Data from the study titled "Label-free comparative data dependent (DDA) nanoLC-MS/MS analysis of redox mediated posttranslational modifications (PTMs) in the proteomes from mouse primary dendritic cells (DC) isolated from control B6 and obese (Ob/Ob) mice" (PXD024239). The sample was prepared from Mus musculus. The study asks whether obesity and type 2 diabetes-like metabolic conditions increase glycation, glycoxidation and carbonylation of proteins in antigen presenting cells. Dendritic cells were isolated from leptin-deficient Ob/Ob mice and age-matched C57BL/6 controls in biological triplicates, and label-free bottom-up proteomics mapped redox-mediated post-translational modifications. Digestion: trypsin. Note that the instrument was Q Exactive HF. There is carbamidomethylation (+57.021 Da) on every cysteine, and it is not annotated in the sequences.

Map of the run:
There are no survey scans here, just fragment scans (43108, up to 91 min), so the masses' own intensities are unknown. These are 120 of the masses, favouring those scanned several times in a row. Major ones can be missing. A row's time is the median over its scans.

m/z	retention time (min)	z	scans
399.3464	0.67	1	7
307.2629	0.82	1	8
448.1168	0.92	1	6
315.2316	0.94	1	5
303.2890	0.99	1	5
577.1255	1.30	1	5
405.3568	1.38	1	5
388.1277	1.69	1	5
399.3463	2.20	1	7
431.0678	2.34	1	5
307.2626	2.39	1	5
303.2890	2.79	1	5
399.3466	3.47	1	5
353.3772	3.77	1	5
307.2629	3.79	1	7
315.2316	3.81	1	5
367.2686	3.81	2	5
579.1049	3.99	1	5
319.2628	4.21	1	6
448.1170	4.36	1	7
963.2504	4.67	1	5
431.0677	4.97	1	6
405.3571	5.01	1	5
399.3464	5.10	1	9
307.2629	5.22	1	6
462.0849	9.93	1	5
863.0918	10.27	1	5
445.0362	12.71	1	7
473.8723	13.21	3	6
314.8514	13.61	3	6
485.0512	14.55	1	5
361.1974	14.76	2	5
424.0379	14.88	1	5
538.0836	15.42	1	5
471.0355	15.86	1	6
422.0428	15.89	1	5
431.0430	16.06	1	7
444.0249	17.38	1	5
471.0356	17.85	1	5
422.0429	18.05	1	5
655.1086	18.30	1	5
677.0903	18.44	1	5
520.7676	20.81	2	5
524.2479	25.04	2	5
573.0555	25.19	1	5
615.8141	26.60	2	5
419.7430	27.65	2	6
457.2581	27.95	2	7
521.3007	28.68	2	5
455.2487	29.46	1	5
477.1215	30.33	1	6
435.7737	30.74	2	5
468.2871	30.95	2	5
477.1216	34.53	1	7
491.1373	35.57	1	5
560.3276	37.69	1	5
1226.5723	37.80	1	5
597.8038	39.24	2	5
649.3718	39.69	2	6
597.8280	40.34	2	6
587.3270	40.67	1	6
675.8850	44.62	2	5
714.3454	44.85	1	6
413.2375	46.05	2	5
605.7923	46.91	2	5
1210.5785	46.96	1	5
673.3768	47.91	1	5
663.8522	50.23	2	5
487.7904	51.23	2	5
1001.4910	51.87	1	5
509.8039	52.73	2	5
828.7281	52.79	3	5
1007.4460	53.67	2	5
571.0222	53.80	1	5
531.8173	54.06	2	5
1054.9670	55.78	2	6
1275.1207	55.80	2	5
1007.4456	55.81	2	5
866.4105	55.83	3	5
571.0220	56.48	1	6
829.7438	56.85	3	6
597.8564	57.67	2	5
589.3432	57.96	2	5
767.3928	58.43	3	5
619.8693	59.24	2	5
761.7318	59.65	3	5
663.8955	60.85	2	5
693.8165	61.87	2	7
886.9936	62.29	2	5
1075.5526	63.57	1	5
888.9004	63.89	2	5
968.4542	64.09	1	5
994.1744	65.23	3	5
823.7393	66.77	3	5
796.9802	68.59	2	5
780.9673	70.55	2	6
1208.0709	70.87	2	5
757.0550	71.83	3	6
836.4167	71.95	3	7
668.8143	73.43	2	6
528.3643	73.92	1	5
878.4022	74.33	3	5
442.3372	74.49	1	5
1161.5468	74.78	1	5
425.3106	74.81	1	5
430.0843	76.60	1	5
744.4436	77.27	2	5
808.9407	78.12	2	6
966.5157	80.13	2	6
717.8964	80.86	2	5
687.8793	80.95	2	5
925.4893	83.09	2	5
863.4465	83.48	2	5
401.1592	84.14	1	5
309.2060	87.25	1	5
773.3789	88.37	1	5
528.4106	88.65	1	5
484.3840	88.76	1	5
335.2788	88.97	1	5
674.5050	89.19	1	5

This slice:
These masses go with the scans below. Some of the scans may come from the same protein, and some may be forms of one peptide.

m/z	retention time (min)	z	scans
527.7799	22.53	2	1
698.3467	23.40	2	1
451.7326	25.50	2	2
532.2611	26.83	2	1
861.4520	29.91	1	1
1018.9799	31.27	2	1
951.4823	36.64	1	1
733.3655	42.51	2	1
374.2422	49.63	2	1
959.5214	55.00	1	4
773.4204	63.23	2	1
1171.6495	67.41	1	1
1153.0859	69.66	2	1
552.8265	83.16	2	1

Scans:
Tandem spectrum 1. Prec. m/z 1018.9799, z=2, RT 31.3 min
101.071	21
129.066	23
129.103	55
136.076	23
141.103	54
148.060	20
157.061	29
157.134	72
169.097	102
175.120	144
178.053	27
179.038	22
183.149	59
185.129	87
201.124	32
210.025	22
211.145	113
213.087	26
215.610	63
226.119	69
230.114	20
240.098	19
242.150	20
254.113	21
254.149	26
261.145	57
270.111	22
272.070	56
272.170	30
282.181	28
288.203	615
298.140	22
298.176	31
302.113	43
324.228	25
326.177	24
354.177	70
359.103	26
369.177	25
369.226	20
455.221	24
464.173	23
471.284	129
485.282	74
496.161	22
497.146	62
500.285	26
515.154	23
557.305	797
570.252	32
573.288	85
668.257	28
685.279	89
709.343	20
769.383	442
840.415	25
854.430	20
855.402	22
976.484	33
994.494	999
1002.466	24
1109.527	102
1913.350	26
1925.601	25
Peaks accounted for:
101.071	immonium Q
129.066	internal-AG
141.103	internal-PA-CO
157.134	a2
169.097	internal-PA
175.120	y1
185.129	b2
213.087	internal-DP
226.119	internal-PAG
230.114	internal-QT
254.149	b3-H2O
288.203	y2
354.177	internal-PAGQ
500.285	y4
557.305	y5
570.252	internal-PAGQTD
769.383	y7
840.415	y8
976.484	y10-H2O
994.494	y10
1109.527	y11
Ranked matches:
1. IASSPAGQTDDPGAPDGPDLR: 0.90
Source protein: Protein VAC14 homolog (Vac14, Q80WQ2)

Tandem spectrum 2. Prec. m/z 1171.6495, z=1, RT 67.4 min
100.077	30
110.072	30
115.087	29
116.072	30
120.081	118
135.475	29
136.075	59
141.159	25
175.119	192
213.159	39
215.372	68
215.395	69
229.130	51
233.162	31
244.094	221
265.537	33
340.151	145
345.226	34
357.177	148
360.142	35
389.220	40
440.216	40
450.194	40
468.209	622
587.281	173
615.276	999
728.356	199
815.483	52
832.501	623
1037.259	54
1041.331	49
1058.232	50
Peaks accounted for:
120.081	immonium F
175.119	y1
213.159	internal-LV
244.094	internal-DQ
340.151	b3
345.226	y3
357.177	internal-IDQ
389.220	internal-QFL
440.216	a4
468.209	b4
587.281	a5
615.276	b5
728.356	b6
815.483	y7-NH3
832.501	y7
Ranked matches:
1. (pyro)-QIDQFLVVAR: 0.99
Source protein: Metastasis-associated protein MTA2 (Mta2, Q9R190) (or a close relative)

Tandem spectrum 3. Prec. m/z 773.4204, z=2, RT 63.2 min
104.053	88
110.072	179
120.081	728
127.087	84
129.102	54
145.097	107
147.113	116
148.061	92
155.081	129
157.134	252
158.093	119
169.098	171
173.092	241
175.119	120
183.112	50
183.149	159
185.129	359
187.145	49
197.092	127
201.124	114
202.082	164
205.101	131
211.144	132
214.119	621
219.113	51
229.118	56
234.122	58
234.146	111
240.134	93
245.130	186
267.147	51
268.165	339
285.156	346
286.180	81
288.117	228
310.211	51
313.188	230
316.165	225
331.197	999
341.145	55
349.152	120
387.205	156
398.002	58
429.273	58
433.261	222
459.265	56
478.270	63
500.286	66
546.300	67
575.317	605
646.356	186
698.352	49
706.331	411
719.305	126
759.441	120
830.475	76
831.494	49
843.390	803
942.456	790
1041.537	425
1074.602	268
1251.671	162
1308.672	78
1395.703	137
Peaks accounted for:
120.081	immonium F
129.102	y1-H2O
147.113	y1
157.134	a2
185.129	b2
234.146	y2
268.165	b3-H2O
286.180	b3
288.117	internal-TAD
313.188	y3-H2O
316.165	internal-PFA
331.197	y3
478.270	y4
500.286	internal-PFALA
575.317	y5
646.356	y6
698.352	b7-H2O
759.441	y7
830.475	y8
1074.602	y10
Ranked matches:
1. LATADPFALAPFPSK: 0.99
Source protein: Uncharacterized protein FLJ45252 homolog (Q6PIU9)

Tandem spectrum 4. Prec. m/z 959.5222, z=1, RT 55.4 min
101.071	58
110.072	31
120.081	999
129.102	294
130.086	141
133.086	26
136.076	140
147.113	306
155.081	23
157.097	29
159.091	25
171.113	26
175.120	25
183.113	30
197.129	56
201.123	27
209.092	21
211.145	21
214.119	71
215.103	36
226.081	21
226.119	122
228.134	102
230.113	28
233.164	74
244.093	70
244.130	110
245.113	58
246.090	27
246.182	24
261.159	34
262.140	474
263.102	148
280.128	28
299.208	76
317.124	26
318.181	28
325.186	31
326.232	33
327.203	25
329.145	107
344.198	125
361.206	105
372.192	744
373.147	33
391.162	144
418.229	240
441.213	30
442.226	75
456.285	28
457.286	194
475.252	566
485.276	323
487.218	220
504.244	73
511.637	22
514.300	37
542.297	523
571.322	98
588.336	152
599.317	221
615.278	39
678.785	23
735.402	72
Peaks accounted for:
101.071	immonium Q
120.081	immonium F
129.102	y1-H2O
147.113	y1
157.097	internal-GV
171.113	internal-LG
197.129	a2
214.119	internal-GGV
215.103	internal-VD
228.134	internal-LGG
233.164	internal-IF-CO
244.130	y2-H2O
261.159	internal-IF
262.140	y2
318.181	internal-FLG
327.203	internal-LGGV
329.145	internal-GGVD
344.198	a3
361.206	y3
372.192	b3
418.229	y4
475.252	y5
485.276	b4
514.300	a5
542.297	b5
571.322	a6
588.336	y6
599.317	b6
735.402	y7
Ranked matches:
1. (pyro)-QIFLGGVDK: 0.99
Source protein: ADP/ATP translocase 2 (Slc25a5, P51881)

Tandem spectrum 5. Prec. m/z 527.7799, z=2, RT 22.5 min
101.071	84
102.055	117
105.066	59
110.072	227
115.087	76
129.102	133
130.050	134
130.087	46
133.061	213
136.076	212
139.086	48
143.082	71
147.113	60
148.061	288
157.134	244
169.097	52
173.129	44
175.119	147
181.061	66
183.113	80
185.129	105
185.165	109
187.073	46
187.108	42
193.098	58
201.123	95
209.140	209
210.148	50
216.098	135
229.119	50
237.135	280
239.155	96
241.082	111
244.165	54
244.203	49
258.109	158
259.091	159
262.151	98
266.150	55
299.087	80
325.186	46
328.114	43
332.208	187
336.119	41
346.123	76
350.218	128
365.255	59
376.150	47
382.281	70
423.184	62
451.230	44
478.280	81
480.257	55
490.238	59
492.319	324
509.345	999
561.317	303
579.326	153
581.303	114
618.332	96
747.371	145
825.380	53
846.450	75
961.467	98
Peaks accounted for:
101.071	immonium Q
102.055	immonium E
110.072	immonium H
130.050	y1-H2O
148.061	y1
209.140	a2
237.135	b2
258.109	y2-H2O
259.091	y2-NH3
332.208	b3-H2O
346.123	y3-NH3
350.218	b3
478.280	b4
561.317	b5-H2O
579.326	b5
Ranked matches:
1. HVIQTLSQE: 0.99
Source protein: Protein VAC14 homolog (Vac14, Q80WQ2)

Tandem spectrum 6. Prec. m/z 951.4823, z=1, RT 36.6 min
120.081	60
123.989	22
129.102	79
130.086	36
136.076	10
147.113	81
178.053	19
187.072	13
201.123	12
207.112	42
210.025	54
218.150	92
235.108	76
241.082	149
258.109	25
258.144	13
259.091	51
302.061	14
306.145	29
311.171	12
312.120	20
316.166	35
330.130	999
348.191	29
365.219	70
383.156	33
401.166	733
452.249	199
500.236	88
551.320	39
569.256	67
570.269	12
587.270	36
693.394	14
Peaks accounted for:
120.081	immonium F
129.102	y1-H2O
147.113	y1
187.072	internal-DA
207.112	internal-SF-CO
218.150	y2
235.108	internal-SF
258.109	internal-DAA
258.144	internal-AVS
259.091	b2
306.145	internal-SFA
330.130	b3
365.219	y3
383.156	b4-H2O
401.166	b4
452.249	y4
500.236	b5
551.320	y5
569.256	b6-H2O
587.270	b6
693.394	y7
Ranked matches:
1. (ac)-TDAAVSFAK: 0.99
Source protein: ADP/ATP translocase 2 (Slc25a5, P51881)

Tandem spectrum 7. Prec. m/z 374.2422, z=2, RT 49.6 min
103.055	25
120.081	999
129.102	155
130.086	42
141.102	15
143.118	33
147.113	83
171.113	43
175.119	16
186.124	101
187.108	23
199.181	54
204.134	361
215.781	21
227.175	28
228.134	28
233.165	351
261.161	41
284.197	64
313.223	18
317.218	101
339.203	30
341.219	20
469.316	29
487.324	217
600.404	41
Peaks accounted for:
120.081	immonium F
129.102	y1-H2O
130.086	y1-NH3
143.118	internal-LG-CO
147.113	y1
171.113	internal-LG
186.124	y2-H2O
187.108	y2-NH3
199.181	internal-LL-CO
204.134	y2
227.175	internal-LL
228.134	internal-GLG
233.165	a2
261.161	b2
284.197	internal-LLG
317.218	y3
341.219	internal-LGLG
487.324	y5
600.404	y6
Ranked matches:
1. FLLGLGK: 0.98
Source protein: Cap-specific mRNA (nucleoside-2'-O-)-methyltransferase 1 (Cmtr1, Q9DBC3)

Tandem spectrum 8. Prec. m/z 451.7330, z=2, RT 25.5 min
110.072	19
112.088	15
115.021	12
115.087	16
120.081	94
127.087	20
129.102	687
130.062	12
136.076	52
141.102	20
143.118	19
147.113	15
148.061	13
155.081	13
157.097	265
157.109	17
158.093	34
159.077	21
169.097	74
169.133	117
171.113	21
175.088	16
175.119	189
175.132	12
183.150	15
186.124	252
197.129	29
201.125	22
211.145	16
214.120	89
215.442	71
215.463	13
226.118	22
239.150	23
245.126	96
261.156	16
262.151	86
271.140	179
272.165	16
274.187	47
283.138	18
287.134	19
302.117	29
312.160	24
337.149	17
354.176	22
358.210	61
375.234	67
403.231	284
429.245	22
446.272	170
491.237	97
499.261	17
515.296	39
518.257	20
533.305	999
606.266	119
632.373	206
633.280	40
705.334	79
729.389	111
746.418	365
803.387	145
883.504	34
Peaks accounted for:
112.088	immonium R-NH3
129.102	a2
148.061	y1
157.097	b2
287.134	y2-NH3
403.231	y3
518.257	y4
633.280	y5
803.387	y7
Ranked matches:
1. VGIDDVRE: 0.99
Source protein: Cap-specific mRNA (nucleoside-2'-O-)-methyltransferase 1 (Cmtr1, Q9DBC3)

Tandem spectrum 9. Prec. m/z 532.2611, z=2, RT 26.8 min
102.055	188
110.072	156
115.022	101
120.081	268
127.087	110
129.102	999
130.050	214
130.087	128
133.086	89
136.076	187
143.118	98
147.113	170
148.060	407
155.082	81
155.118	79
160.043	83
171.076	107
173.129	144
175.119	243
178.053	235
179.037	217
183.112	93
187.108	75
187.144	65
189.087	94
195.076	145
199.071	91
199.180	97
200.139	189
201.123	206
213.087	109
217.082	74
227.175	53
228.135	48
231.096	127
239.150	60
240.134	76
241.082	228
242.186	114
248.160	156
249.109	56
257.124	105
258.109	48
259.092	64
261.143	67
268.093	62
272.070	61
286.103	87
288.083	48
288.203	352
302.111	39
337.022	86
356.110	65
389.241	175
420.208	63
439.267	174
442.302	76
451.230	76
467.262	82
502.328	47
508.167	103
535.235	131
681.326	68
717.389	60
Peaks accounted for:
102.055	a1
130.050	y1-H2O
148.060	y1
231.096	a2
241.082	b2-H2O
259.092	b2
261.143	y2
356.110	b3-H2O
389.241	y3
502.328	y4
Ranked matches:
1. EEDTSLKLE: 0.99
Source protein: Amino acid transporter heavy chain SLC3A2 (Slc3a2, P10852)

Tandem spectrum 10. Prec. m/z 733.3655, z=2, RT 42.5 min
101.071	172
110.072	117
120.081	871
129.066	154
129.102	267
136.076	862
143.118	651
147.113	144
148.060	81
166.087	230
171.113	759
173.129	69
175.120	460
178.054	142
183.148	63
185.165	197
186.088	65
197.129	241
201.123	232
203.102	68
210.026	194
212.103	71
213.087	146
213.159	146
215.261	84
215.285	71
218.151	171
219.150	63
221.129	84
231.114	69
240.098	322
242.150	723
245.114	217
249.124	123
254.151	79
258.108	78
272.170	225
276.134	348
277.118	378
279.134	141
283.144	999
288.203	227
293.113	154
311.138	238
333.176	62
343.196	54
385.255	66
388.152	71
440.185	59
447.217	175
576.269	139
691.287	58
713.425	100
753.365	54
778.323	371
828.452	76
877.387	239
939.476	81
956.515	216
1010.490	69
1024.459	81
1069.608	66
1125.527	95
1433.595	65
Peaks accounted for:
120.081	immonium F
129.102	y1-H2O
143.118	a2
147.113	y1
171.113	b2
201.123	y2-NH3
218.151	y2
242.150	b3
333.176	y3
447.217	y4
576.269	y5
691.287	y6
778.323	y7
877.387	y8
1024.459	y9
Ranked matches:
1. GLAVTFVSDENDAK: 0.99
Source protein: ATP-dependent RNA helicase DDX39A (Ddx39a, Q8VDW0)

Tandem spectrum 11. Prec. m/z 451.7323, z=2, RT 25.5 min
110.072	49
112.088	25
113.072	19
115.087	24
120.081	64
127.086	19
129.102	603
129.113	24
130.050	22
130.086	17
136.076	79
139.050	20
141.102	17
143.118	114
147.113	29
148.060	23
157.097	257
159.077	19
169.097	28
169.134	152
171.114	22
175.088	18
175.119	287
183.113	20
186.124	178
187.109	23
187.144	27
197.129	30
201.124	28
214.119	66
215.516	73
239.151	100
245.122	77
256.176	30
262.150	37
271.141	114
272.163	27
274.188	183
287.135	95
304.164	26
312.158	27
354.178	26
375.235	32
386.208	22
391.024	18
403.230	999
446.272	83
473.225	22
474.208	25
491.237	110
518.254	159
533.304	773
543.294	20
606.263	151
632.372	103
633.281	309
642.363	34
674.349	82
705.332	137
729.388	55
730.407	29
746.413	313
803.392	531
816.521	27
Same precursor as scan 8 and at about the same time. Shared peaks include that scan's b2, y1, y3, y4, y5 and y7.
Peaks accounted for:
112.088	immonium R-NH3
129.102	a2
129.113	immonium R
130.050	y1-H2O
143.118	internal-GI-CO
148.060	y1
157.097	b2
171.114	internal-GI
256.176	internal-VR
287.135	y2-NH3
304.164	y2
386.208	y3-NH3
403.230	y3
518.254	y4
633.281	y5
803.392	y7
Ranked matches:
1. VGIDDVRE: 0.99
Source protein: Cap-specific mRNA (nucleoside-2'-O-)-methyltransferase 1 (Cmtr1, Q9DBC3)

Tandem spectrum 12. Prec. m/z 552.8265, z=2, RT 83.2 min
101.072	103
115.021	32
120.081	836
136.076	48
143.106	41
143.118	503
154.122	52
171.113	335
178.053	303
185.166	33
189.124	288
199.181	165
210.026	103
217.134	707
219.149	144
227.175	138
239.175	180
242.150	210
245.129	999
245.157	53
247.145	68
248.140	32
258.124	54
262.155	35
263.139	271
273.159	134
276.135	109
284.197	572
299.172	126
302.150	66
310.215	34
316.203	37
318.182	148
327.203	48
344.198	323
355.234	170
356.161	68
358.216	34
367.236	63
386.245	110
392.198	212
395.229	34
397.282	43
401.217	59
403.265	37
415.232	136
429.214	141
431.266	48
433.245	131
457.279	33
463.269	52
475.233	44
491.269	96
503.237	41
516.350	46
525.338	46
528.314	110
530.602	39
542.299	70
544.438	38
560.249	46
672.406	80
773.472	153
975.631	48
Peaks accounted for:
101.072	immonium Q
120.081	immonium F
143.118	a2
171.113	b2
189.124	y2
284.197	b3
318.182	y3-H2O
344.198	internal-PFV
355.234	internal-LLQ
392.198	internal-FPF
397.282	b4
415.232	y4-H2O
433.245	y4
491.269	internal-FPFV
525.338	b5
672.406	b6
Ranked matches:
1. GLLLQFPFVA: 0.99
Source protein: Amino acid transporter heavy chain SLC3A2 (Slc3a2, P10852)

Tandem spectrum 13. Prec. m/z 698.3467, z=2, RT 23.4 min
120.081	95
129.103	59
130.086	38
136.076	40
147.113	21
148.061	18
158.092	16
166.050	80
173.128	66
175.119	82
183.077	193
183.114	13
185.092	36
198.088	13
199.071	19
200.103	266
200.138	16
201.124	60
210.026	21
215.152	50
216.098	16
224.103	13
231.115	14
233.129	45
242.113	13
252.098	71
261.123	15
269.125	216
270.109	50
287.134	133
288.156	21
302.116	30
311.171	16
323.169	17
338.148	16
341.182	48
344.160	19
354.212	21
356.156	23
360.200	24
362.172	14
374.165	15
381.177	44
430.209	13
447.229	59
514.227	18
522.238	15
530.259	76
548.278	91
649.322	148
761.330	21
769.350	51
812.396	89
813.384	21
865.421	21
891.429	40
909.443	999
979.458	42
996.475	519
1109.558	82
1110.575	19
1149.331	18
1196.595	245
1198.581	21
Peaks accounted for:
136.076	immonium Y
158.092	y1-NH3
173.128	internal-SL-CO
175.119	y1
183.077	b2-NH3
183.114	internal-SL-H2O
185.092	internal-SP
198.088	internal-QS-H2O
200.103	b2
201.124	internal-SL
216.098	internal-QS
233.129	internal-PY-CO
261.123	internal-PY
269.125	b3-H2O
270.109	b3-NH3
287.134	b3
288.156	internal-SLS
344.160	internal-PYT-H2O
360.200	y3
362.172	internal-PYT
374.165	internal-TSAN
430.209	y4-NH3
447.229	y4
548.278	y5
649.322	y6
812.396	y7
891.429	y8-H2O
909.443	y8
979.458	y9-NH3
996.475	y9
1109.558	y10
1196.595	y11
Ranked matches:
1. AQSLSPYTTSANR: 0.99
Source protein: Metastasis-associated protein MTA2 (Mta2, Q9R190)

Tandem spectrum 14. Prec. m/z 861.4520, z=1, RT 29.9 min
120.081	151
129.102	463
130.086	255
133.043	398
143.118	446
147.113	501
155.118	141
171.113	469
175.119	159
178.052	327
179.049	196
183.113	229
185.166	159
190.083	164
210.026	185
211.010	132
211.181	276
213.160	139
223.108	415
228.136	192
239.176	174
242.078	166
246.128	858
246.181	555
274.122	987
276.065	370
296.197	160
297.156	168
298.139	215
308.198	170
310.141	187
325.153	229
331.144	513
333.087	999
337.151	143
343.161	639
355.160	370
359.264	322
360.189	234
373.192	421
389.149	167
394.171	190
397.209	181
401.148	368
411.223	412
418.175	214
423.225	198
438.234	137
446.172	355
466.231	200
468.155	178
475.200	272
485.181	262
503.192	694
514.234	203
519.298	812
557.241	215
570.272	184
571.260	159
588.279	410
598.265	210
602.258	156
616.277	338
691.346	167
Peaks accounted for:
129.102	y1-H2O
133.043	immonium C(cam)
143.118	a2
147.113	y1
171.113	b2
228.136	b3
246.181	y2
325.153	b4-H2O
333.087	internal-GDC
343.161	b4
359.264	y3
373.192	internal-CLV
389.149	internal-DCL
446.172	internal-LGDC
475.200	a5
485.181	b5-H2O
503.192	b5
519.298	y4
588.279	a6
598.265	b6-H2O
616.277	b6
691.346	y6
Ranked matches:
1. GLGDCLVK: 0.99
Source protein: ADP/ATP translocase 2 (Slc25a5, P51881)

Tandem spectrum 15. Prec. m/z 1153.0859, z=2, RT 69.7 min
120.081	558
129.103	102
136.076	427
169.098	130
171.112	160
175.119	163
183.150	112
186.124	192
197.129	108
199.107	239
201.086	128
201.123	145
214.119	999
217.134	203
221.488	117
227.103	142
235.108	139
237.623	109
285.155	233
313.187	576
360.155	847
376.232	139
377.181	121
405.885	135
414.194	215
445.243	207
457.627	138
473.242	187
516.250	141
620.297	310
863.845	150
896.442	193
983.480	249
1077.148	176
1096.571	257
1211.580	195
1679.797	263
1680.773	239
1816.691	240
Peaks accounted for:
136.076	immonium Y
175.119	y1
186.124	a2
214.119	b2
285.155	internal-NVA
313.187	b3
896.442	y7
983.480	y8
1096.571	y9
1211.580	y10
1679.797	y14
Ranked matches:
1. VNVAELPEEIDISTYIEQSR: 0.90
Source protein: ATP-dependent RNA helicase DDX39A (Ddx39a, Q8VDW0)

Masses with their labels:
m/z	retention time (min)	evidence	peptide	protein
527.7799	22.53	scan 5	HVIQTLSQE	Vac14
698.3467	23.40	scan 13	AQSLSPYTTSANR	Mta2
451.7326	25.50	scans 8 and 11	VGIDDVRE	Cmtr1
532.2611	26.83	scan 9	EEDTSLKLE	Slc3a2
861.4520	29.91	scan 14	GLGDCLVK	Slc25a5
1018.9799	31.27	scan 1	IASSPAGQTDDPGAPDGPDLR	Vac14
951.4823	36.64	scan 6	(ac)-TDAAVSFAK	Slc25a5
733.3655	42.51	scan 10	GLAVTFVSDENDAK	Ddx39a
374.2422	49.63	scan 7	FLLGLGK	Cmtr1
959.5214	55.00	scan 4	(pyro)-QIFLGGVDK	Slc25a5
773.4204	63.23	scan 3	LATADPFALAPFPSK	Uncharacterized protein FLJ45252 homolog (Q6PIU9)
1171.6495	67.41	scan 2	(pyro)-QIDQFLVVAR	Mta2 (or a close relative)
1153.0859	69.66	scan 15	VNVAELPEEIDISTYIEQSR	Ddx39a
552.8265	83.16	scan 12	GLLLQFPFVA	Slc3a2

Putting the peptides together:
- Scans 1 and 5: 2 peptides of Protein VAC14 homolog (Vac14, Q80WQ2). These scans cover residues 51-59 and 469-489 of its 782 residues.
- Scans 2 and 13: 2 peptides of Metastasis-associated protein MTA2 (Mta2, Q9R190). These scans cover residues 189-198 and 431-443 of its 668 residues. 1 of the peptides could also come from a close relative.
- Scans 4, 6 and 14: 3 peptides of ADP/ATP translocase 2 (Slc25a5, P51881). These scans cover residues 2-10, 97-105 and 156-163 of its 298 residues.
- Scans 7, 8 and 11: 2 peptides of Cap-specific mRNA (nucleoside-2'-O-)-methyltransferase 1 (Cmtr1, Q9DBC3). These scans cover residues 450-457 and 601-607 of its 837 residues.
- Scans 9 and 12: 2 peptides of Amino acid transporter heavy chain SLC3A2 (Slc3a2, P10852). These scans cover residues 500-508 and 517-526 of its 526 residues.
- Scans 10 and 15: 2 peptides of ATP-dependent RNA helicase DDX39A (Ddx39a, Q8VDW0). These scans cover residues 384-397 and 408-427 of its 427 residues.